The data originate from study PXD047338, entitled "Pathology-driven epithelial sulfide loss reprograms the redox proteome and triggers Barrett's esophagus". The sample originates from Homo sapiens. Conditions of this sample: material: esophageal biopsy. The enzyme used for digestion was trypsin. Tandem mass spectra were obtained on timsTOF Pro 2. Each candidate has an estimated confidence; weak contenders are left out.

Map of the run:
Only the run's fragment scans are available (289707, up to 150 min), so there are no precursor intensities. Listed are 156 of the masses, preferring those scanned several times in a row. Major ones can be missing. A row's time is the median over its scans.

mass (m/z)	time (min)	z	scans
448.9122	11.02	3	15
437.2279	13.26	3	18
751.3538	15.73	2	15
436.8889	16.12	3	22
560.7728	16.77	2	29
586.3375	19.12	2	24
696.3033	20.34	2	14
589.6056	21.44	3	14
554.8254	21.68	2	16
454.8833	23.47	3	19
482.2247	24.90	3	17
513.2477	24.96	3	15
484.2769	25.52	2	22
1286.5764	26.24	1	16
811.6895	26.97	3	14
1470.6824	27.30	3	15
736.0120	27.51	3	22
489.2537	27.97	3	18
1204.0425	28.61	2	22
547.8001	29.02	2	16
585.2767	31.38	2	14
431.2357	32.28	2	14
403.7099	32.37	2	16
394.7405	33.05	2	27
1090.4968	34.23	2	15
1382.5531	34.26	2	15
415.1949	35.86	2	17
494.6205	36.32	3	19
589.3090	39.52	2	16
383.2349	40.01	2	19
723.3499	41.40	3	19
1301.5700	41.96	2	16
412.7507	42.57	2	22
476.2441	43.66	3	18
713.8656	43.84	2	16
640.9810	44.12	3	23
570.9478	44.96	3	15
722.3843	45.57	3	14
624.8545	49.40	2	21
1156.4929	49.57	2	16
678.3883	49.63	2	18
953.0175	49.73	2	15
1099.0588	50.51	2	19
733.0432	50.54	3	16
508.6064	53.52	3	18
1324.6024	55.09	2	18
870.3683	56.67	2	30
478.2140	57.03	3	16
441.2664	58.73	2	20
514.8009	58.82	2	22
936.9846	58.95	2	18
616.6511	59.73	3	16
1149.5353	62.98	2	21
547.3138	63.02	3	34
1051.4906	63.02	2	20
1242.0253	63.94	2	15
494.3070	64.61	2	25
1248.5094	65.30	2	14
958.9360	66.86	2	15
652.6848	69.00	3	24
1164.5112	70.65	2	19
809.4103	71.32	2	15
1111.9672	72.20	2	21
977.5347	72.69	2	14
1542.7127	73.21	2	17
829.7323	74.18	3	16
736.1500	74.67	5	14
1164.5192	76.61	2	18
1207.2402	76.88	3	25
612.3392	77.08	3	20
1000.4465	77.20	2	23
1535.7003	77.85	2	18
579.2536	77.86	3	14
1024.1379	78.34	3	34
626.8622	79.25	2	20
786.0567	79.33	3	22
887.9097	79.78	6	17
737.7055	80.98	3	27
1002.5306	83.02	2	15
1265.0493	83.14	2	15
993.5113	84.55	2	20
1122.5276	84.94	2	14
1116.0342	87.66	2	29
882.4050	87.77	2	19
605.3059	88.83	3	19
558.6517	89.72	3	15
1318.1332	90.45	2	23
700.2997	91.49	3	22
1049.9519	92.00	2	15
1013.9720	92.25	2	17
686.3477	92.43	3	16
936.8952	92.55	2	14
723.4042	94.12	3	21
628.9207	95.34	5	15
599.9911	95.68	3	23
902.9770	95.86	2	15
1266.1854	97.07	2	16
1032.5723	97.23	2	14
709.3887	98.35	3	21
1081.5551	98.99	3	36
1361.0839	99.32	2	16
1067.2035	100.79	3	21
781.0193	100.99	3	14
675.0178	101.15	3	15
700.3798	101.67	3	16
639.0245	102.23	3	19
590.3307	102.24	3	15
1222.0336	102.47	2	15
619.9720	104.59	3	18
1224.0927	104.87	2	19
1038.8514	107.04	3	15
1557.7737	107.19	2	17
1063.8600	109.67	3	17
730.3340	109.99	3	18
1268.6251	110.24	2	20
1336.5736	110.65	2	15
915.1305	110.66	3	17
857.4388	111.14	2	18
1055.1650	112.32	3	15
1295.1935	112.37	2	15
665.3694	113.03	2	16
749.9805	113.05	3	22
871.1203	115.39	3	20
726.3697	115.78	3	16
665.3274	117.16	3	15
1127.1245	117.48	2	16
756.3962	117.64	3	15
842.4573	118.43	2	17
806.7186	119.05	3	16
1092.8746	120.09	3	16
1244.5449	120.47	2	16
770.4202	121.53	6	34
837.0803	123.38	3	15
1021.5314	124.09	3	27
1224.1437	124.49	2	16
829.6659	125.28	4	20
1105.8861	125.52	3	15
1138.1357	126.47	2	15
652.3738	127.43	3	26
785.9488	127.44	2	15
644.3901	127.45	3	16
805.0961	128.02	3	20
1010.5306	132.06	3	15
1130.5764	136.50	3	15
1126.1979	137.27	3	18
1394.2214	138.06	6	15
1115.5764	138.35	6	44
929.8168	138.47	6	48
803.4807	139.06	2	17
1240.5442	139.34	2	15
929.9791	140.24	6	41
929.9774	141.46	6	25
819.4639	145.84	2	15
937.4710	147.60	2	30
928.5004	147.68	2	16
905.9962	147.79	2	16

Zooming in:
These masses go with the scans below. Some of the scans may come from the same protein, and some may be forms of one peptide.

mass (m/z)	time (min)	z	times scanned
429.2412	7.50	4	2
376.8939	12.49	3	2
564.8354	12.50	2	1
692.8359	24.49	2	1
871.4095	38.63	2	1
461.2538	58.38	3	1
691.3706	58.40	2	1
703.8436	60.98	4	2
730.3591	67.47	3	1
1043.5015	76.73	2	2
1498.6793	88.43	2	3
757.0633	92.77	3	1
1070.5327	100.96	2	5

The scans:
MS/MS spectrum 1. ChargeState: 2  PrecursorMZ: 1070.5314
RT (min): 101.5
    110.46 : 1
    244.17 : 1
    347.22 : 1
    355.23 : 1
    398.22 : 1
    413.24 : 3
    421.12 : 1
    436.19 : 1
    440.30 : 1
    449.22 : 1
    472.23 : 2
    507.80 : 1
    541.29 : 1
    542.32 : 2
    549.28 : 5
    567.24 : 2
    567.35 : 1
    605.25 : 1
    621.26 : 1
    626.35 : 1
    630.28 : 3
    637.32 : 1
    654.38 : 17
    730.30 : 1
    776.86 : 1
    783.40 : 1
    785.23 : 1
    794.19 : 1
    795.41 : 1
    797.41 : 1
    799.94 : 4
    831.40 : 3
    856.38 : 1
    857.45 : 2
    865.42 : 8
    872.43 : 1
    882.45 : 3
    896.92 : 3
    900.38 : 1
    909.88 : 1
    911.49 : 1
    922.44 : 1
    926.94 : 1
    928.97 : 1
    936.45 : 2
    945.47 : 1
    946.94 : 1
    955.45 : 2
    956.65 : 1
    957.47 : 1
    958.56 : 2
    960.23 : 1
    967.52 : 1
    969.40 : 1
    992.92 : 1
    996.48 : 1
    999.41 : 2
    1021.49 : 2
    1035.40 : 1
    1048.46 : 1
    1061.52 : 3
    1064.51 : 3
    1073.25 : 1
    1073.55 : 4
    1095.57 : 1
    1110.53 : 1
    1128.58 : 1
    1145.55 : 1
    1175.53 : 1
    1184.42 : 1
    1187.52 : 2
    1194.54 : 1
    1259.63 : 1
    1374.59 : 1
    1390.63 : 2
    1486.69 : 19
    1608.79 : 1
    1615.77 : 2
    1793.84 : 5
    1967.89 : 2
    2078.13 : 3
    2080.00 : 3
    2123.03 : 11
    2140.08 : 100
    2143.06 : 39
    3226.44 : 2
Candidate sequences:
* LIADLQPNTEYSFVLM[Oxidation]NR, 90%
Protein: Receptor-type tyrosine-protein phosphatase F (PTPRF, P10586)
Peak labels: 436.19 [y3], 549.28 [y4], 795.41 [y6], 882.45 [y7], 1486.69 [y12], 957.47 [y16++], 413.24 [b4], 654.38 [b6], 1095.57 [b10], 865.42 [y7-NH3], 1061.52 [prec-H2O++], 2140.08 [prec]

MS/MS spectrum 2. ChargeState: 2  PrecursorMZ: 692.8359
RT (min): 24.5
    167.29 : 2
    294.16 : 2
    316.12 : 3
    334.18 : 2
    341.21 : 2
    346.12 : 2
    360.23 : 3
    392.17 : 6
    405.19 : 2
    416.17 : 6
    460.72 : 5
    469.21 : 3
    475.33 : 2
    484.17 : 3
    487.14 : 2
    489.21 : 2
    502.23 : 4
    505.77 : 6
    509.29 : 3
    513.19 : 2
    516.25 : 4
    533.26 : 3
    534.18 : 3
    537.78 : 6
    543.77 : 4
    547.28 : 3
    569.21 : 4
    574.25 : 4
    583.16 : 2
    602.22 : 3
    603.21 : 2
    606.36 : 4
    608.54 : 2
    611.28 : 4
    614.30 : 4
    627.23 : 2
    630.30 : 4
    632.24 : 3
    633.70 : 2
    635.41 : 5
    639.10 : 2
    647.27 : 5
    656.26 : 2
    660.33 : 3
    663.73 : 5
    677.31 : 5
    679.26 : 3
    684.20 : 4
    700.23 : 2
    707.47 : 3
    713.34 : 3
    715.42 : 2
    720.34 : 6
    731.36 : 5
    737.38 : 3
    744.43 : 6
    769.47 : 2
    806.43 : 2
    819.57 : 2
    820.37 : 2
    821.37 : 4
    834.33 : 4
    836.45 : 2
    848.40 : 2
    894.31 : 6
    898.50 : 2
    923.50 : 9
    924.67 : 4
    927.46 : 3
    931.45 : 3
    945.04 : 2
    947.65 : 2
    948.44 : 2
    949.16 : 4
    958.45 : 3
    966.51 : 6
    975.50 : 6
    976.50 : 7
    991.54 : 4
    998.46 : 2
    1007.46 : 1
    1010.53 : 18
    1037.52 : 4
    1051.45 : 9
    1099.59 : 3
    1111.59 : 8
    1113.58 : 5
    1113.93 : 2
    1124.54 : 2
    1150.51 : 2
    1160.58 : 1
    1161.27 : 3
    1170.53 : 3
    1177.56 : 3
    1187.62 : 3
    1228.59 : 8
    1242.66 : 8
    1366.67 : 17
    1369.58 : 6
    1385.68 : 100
Candidate sequences:
* ASDTSSETVFGKR, 90%
Protein: Leucine zipper protein 1 (LUZP1, Q86V48)
Peak labels: 360.23 [y3], 606.36 [y5], 836.45 [y7], 923.50 [y8], 1010.53 [y9], 505.77 [y9++], 1111.59 [y10], 547.28 [y10-H2O++]

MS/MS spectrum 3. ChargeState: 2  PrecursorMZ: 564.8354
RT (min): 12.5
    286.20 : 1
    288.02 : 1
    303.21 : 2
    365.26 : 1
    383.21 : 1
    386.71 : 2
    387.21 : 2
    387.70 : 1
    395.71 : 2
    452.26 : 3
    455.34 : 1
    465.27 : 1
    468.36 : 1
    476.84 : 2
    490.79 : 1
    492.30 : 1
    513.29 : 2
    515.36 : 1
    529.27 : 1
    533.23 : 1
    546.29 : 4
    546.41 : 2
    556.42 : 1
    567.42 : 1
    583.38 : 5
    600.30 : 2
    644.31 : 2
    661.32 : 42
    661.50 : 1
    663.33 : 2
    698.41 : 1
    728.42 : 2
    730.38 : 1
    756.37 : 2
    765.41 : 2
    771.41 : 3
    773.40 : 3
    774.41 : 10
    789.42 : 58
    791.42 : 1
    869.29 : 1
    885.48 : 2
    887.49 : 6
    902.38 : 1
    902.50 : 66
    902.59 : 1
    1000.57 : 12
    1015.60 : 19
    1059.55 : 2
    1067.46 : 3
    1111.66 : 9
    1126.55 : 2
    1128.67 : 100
Candidate sequences:
* LLKLDVNASR, 99%
Protein: Putative RRN3-like protein RRN3P2 (RRN3P2, A6NIE6) (or a close relative)
Peak labels: 546.29 [y5], 661.32 [y6], 774.41 [y7], 387.70 [y7++], 902.50 [y8], 1015.60 [y9], 468.36 [b4], 583.38 [b5], 529.27 [y5-NH3], 644.31 [y6-NH3], 885.48 [y8-NH3], 1128.67 [prec]

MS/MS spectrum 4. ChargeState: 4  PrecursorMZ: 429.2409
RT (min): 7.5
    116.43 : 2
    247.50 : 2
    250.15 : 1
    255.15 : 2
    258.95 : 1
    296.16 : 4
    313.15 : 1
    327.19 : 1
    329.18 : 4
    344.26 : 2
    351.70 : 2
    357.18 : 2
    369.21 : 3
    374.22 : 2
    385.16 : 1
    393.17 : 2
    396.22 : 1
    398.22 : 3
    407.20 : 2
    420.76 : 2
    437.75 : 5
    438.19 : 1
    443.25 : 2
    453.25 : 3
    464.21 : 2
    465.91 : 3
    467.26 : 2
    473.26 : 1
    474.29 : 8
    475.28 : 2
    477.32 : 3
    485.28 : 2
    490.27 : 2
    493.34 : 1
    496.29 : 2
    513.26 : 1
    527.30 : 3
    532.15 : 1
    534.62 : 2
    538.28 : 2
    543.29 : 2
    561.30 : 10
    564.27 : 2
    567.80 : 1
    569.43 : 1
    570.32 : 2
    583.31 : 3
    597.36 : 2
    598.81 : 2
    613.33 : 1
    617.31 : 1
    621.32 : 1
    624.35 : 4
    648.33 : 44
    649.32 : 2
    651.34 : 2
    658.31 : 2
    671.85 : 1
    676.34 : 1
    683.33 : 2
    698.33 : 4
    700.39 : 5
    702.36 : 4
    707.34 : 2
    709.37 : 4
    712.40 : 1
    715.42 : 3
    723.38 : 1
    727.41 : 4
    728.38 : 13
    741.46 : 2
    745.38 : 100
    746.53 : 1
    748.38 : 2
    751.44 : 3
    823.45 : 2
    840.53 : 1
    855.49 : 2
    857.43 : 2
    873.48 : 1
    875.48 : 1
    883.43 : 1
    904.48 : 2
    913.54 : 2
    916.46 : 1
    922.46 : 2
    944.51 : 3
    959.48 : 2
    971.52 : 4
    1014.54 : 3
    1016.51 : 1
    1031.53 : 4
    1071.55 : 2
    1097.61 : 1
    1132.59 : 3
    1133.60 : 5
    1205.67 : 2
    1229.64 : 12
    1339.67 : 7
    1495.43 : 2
Candidate sequences:
* TRNLKNLYSSNLYK, 35%
Protein: Nebulin (NEB, P20929), if the peptide is right
Peak labels: 624.35 [y5], 1229.64 [y10], 485.28 [b4], 727.41 [b6], 420.76 [b7++]

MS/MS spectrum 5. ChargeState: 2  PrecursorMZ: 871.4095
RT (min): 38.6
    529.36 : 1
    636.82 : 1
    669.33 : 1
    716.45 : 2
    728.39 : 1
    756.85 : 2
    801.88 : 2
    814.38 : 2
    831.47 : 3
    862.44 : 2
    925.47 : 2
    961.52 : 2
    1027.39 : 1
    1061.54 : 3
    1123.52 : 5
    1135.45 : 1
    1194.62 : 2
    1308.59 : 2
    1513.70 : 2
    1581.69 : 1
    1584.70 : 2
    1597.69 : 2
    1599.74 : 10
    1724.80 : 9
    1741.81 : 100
Candidate sequences:
* AASGFNAM[Dioxidation]EDAQTLRK, 40%
Protein: Annexin A4 (ANXA4, P09525), if the peptide is right
Peak labels: 716.45 [y6], 831.47 [y7], 1123.52 [y9], 756.85 [y13++], 1599.74 [y14], 1741.81 [prec]

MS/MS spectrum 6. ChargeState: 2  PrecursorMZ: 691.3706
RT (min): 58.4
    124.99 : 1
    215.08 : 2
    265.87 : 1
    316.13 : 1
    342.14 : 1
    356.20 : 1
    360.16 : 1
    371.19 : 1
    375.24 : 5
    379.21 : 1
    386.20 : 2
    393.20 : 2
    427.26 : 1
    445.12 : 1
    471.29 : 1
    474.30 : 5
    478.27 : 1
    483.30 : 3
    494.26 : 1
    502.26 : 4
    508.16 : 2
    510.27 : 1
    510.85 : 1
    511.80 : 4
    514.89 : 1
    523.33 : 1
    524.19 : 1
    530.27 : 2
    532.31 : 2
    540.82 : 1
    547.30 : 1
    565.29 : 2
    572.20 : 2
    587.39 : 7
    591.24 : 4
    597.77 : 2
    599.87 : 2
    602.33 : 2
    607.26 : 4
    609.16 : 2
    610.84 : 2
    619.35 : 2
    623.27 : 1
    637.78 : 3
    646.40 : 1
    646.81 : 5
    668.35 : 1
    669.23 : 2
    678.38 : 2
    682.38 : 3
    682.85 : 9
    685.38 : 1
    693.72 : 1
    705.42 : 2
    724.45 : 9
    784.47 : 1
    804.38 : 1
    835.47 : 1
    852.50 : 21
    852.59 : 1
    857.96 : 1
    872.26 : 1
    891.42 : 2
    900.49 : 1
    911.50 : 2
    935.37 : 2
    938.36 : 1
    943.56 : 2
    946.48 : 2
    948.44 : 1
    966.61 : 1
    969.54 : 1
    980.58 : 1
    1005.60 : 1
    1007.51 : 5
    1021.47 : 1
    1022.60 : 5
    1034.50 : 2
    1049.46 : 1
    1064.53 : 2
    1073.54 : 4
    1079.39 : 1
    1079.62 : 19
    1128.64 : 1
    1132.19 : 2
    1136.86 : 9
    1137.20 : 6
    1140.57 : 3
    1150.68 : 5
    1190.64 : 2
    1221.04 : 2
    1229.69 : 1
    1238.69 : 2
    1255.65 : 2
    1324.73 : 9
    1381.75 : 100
Candidate sequences:
* GSSAGGLQHLVSIR, 90%
Protein: Receptor-type tyrosine-protein phosphatase F (PTPRF, P10586)
Peak labels: 375.24 [y3], 474.30 [y4], 587.39 [y5], 724.45 [y6], 852.50 [y7], 483.30 [y8++], 1022.60 [y9], 511.80 [y9++], 1079.62 [y10], 1150.68 [y11], 619.35 [y12++], 1324.73 [y13], 360.16 [b5], 1007.51 [b11], 835.47 [y7-NH3], 1005.60 [y9-NH3], 610.84 [y12-NH3++], 342.14 [b5-H2O], 891.42 [b10-NH3], 1190.64 [b13-NH3], 682.38 [prec-H2O++], 1381.75 [prec], 478.27 [int. QHLV]

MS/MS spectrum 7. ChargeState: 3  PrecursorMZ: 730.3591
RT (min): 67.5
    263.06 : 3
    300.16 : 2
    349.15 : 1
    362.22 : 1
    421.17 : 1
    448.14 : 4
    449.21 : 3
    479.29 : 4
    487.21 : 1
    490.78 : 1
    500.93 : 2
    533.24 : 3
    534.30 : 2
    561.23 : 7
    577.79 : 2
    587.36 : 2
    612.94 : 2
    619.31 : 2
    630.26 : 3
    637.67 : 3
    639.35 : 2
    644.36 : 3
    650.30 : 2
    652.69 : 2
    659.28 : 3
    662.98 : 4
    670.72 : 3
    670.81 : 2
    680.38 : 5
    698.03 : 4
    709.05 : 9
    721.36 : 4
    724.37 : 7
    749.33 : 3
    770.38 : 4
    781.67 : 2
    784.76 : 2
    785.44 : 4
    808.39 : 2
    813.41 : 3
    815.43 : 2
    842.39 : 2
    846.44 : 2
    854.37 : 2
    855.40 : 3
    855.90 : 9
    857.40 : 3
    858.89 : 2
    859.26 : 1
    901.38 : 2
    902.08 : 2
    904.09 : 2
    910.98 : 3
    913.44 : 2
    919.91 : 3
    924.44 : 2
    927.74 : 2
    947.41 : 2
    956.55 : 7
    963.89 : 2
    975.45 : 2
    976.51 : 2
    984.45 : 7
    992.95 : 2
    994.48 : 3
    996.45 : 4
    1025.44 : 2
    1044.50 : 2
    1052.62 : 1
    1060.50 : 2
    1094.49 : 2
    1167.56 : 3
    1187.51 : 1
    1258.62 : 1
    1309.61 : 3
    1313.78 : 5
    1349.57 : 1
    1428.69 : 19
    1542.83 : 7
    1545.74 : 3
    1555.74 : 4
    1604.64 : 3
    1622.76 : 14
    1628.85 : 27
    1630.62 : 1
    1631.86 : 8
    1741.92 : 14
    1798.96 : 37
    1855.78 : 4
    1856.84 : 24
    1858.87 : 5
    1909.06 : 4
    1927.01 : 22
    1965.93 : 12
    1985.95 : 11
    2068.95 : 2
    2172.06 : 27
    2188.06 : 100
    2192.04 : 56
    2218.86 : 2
Candidate sequences:
* DM[Oxidation]QGLSLDAASQPSKGGLLER, 90%
Protein: Multivesicular body subunit 12A (MVB12A, Q96EY5)
Peak labels: 644.36 [y6], 956.55 [y9], 1628.85 [y16], 1741.92 [y17], 1798.96 [y18], 1927.01 [y19], 263.06 [b2], 448.14 [b4], 561.23 [b5], 947.41 [b9], 630.26 [b6-H2O], 533.24 [a5], 724.37 [prec-H2O+++]

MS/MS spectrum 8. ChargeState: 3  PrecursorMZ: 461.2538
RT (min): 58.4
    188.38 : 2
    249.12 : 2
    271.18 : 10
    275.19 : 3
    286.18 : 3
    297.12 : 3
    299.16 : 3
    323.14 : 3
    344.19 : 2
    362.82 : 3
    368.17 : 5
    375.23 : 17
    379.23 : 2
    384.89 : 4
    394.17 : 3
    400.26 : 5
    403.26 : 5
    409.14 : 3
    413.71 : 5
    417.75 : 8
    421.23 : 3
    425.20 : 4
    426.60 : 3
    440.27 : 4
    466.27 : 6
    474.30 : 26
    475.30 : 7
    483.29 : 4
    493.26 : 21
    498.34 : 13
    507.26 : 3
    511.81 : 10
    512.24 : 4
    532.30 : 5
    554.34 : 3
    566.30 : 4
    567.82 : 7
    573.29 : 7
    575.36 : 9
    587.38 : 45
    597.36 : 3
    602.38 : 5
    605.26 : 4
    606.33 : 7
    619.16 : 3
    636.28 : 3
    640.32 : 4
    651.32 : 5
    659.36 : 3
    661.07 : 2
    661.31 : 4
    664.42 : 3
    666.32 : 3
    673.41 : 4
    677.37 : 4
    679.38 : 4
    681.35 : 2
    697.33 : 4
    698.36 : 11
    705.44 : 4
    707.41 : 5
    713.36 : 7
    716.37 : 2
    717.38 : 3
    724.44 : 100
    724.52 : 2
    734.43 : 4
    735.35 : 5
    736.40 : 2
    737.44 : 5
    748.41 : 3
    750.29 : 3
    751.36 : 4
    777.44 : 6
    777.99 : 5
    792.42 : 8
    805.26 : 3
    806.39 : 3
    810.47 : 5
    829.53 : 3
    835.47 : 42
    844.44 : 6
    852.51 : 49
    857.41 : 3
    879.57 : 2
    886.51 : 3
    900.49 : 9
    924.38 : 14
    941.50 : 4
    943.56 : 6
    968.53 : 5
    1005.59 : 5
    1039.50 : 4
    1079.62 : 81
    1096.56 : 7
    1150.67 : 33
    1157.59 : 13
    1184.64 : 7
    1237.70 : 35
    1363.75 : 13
Same neutral mass as scan 6, at another charge and at about the same time. Recurring here: that scan's y4, y5, y6, y7, y8++, y9++, y10 and y11.
Candidate sequences:
* GSSAGGLQHLVSIR, 99%
Protein: Receptor-type tyrosine-protein phosphatase F (PTPRF, P10586)
Peak labels: 375.23 [y3], 474.30 [y4], 587.38 [y5], 724.44 [y6], 852.51 [y7], 483.29 [y8++], 511.81 [y9++], 1079.62 [y10], 1150.67 [y11], 1237.70 [y12], 271.18 [y2-NH3], 707.41 [y6-NH3], 835.47 [y7-NH3], 417.75 [y7-H2O++], 1005.59 [y9-NH3], 512.24 [b7-H2O]

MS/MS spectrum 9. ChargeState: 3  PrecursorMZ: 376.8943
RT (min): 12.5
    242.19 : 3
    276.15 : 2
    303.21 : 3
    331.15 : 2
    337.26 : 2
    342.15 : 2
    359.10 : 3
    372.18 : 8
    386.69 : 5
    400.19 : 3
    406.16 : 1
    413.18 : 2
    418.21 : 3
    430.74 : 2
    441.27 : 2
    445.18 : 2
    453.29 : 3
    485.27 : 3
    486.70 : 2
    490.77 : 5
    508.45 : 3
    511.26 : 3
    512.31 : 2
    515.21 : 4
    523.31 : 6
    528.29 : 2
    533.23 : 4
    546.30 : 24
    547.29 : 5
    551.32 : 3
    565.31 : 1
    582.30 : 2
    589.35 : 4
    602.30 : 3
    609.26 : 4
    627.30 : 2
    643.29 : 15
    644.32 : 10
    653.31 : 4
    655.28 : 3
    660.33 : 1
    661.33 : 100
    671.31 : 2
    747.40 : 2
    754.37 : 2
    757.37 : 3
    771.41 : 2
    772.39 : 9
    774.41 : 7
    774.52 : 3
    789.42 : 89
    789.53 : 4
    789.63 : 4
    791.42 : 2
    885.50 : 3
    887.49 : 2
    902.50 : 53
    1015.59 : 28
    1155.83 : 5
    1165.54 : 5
Same neutral mass as scan 3, at another charge and at about the same time. The peaks in common include that scan's y5, y6, y7, y8 and y9.
Candidate sequences:
* LLKLDVNASR, 90%
Protein: Putative RRN3-like protein RRN3P2 (RRN3P2, A6NIE6) (or a close relative)
Peak labels: 546.30 [y5], 661.33 [y6], 774.41 [y7], 902.50 [y8], 1015.59 [y9], 528.29 [y5-H2O], 337.26 [b3-H2O], 242.19 [int. LK], 372.18 [int. VNAS]

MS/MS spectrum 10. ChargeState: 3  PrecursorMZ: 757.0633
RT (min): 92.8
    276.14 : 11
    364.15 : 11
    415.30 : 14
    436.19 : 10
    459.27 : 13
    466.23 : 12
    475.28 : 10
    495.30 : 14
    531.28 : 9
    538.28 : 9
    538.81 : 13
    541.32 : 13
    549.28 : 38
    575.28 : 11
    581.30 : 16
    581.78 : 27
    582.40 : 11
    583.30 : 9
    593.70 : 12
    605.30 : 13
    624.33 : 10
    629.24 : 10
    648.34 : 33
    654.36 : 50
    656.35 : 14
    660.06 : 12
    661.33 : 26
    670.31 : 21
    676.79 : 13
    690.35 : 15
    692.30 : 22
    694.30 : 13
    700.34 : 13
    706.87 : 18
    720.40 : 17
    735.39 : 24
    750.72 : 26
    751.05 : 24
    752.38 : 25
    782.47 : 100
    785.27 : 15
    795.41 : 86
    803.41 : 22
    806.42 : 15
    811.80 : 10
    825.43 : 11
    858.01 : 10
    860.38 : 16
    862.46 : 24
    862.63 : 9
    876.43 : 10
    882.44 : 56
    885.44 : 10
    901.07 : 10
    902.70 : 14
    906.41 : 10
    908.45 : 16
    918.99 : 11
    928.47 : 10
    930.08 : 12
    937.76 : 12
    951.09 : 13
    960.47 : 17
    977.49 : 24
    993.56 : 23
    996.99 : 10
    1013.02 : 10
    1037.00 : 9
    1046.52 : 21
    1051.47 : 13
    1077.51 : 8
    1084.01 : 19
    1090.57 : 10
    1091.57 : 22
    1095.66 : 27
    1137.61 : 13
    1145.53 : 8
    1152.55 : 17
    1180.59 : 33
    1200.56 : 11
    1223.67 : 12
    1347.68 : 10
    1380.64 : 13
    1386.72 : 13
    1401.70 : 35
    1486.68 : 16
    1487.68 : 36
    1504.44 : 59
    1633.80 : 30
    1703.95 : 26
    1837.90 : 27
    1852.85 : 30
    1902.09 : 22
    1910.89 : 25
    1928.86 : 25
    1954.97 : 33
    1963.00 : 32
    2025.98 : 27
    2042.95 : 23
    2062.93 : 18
Candidate sequences:
* KLIADLQPNTEYSFVLM[Oxidation]NR isolated at M+1, 90%
Protein: Receptor-type tyrosine-protein phosphatase F (PTPRF, P10586)
Peak labels: 436.19 [y3], 549.28 [y4], 648.34 [y5], 795.41 [y6], 882.44 [y7], 1486.68 [y12], 541.32 [b5], 782.47 [b7], 993.56 [b9], 1223.67 [b11], 1386.72 [b12], 538.81 [b10-H2O++], 1963.00 [b17-NH3], 735.39 [prec-CH4SO+++], 750.72 [prec-H2O+++], 751.05 [prec-NH3+++], 1487.68 [y12 isotope]

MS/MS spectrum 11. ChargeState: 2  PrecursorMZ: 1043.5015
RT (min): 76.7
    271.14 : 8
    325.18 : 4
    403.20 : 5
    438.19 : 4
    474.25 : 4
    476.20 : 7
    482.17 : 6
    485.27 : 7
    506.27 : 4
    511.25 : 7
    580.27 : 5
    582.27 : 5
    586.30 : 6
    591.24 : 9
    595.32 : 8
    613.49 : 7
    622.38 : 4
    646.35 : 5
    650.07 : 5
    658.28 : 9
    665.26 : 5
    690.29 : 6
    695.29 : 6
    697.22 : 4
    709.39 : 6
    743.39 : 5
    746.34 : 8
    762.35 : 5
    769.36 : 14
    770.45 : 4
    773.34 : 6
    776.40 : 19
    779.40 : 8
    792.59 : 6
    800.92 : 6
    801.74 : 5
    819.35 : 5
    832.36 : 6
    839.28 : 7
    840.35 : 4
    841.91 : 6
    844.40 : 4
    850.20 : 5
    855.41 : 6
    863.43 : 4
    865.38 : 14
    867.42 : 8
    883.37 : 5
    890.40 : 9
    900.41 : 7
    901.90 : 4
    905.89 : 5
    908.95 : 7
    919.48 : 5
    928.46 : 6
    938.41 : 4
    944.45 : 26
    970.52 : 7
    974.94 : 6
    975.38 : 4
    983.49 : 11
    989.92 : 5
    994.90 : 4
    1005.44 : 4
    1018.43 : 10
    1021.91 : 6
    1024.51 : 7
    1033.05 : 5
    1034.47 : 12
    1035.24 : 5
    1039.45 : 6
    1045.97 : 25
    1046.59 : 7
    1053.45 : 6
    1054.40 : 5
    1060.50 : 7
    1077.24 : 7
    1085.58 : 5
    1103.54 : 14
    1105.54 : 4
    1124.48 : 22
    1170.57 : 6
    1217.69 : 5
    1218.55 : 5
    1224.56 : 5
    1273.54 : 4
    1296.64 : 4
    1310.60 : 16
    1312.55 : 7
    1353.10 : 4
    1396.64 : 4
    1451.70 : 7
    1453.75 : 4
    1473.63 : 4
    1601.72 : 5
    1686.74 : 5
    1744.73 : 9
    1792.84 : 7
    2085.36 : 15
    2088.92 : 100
Candidate sequences:
* NGVITQYSVAYEAVDGEDR, 90%
Protein: Receptor-type tyrosine-protein phosphatase F (PTPRF, P10586)
Peak labels: 591.24 [y5], 890.40 [y8], 1053.45 [y9], 1124.48 [y10], 1310.60 [y12], 1473.63 [y13], 1601.72 [y14], 271.14 [b3], 485.27 [b5], 776.40 [b7], 863.43 [b8], 595.32 [b6-H2O], 1034.47 [prec-H2O++]

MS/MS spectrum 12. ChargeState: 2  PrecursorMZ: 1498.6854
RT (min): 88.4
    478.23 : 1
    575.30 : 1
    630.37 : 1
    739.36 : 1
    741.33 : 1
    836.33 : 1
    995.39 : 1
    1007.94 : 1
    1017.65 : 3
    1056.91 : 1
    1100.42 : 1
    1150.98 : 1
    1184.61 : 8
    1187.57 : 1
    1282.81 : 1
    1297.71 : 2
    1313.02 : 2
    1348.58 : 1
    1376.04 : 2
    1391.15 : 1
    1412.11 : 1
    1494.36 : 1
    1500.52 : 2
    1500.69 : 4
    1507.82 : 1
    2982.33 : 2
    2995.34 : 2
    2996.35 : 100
Candidate sequences:
* VEM[Oxidation]GTSSQNDVDM[Oxidation]SWIPQETLNQINK, 60%
Protein: Translocon-associated protein subunit alpha (SSR1, P43307), if the peptide is right
Peak labels: 1184.61 [y10], 1297.71 [y11], 2996.35 [prec]

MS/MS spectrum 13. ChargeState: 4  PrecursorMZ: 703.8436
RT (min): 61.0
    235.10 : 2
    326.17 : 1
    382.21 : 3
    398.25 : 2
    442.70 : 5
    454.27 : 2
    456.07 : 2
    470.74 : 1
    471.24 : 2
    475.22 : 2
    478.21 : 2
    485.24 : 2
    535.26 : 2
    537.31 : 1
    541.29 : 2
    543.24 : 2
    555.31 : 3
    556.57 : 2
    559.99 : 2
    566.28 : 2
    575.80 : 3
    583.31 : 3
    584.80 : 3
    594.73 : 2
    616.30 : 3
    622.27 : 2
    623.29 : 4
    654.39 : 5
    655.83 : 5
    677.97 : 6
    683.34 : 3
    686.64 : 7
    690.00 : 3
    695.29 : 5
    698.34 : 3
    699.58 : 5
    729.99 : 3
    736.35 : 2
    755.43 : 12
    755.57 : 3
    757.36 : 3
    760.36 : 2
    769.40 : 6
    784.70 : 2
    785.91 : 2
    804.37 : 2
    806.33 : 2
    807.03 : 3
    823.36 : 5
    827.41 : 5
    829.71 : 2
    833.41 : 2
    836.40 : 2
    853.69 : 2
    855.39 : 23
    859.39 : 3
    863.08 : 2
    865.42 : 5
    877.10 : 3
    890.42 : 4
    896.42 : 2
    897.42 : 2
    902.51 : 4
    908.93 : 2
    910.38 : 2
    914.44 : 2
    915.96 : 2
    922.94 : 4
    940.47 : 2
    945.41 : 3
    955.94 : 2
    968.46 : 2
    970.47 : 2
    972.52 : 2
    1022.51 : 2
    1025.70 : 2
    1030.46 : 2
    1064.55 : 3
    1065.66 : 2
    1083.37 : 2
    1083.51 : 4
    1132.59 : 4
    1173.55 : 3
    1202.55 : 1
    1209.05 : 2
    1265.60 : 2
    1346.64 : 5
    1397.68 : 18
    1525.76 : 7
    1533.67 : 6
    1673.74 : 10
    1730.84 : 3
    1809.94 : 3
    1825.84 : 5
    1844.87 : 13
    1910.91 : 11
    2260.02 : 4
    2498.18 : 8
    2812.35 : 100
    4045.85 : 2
Candidate sequences:
* ADEARPNTIDFGKDDQHFTVTGLHK, 90%
Protein: Receptor-type tyrosine-protein phosphatase F (PTPRF, P10586)
Peak labels: 454.27 [y4], 654.39 [y6], 755.43 [y7], 902.51 [y8], 1397.68 [y12], 1525.76 [y13], 865.42 [y15++], 1844.87 [y16], 922.94 [y16++], 914.44 [y24+++], 543.24 [b5], 855.39 [b8], 968.46 [b9], 1083.51 [b10], 823.36 [b15++], 955.94 [b17++], 686.64 [b18+++], 537.31 [y5-H2O], 575.80 [y10-NH3++], 1265.60 [y11-NH3], 970.47 [y17-H2O++], 757.36 [b14-NH3++], 699.58 [prec-NH3++++], 2812.35 [prec]

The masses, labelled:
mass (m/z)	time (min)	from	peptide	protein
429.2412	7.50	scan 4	TRNLKNLYSSNLYK (only a guess)	NEB, if the peptide is right
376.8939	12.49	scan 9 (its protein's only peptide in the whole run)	LLKLDVNASR	RRN3P2 (or a close relative) (rests on one peptide)
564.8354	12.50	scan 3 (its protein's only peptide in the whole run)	LLKLDVNASR	RRN3P2 (or a close relative) (rests on one peptide)
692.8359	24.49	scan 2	ASDTSSETVFGKR	LUZP1
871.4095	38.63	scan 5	AASGFNAM[Dioxidation]EDAQTLRK (only a guess)	ANXA4, if the peptide is right
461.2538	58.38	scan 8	GSSAGGLQHLVSIR	PTPRF
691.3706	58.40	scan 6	GSSAGGLQHLVSIR	PTPRF
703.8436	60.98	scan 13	ADEARPNTIDFGKDDQHFTVTGLHK	PTPRF
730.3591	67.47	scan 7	DM[Oxidation]QGLSLDAASQPSKGGLLER	MVB12A
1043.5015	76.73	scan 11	NGVITQYSVAYEAVDGEDR	PTPRF
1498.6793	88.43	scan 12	VEM[Oxidation]GTSSQNDVDM[Oxidation]SWIPQETLNQINK (uncertain)	SSR1, if the peptide is right
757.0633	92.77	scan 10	KLIADLQPNTEYSFVLM[Oxidation]NR isolated at M+1	PTPRF
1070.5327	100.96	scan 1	LIADLQPNTEYSFVLM[Oxidation]NR	PTPRF

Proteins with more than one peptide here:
- Scans 1, 6, 8, 10, 11 and 13: 5 peptides of Receptor-type tyrosine-protein phosphatase F (PTPRF, P10586). These scans cover residues 636-654, 860-884 and 1062-1094 of its 1907 residues.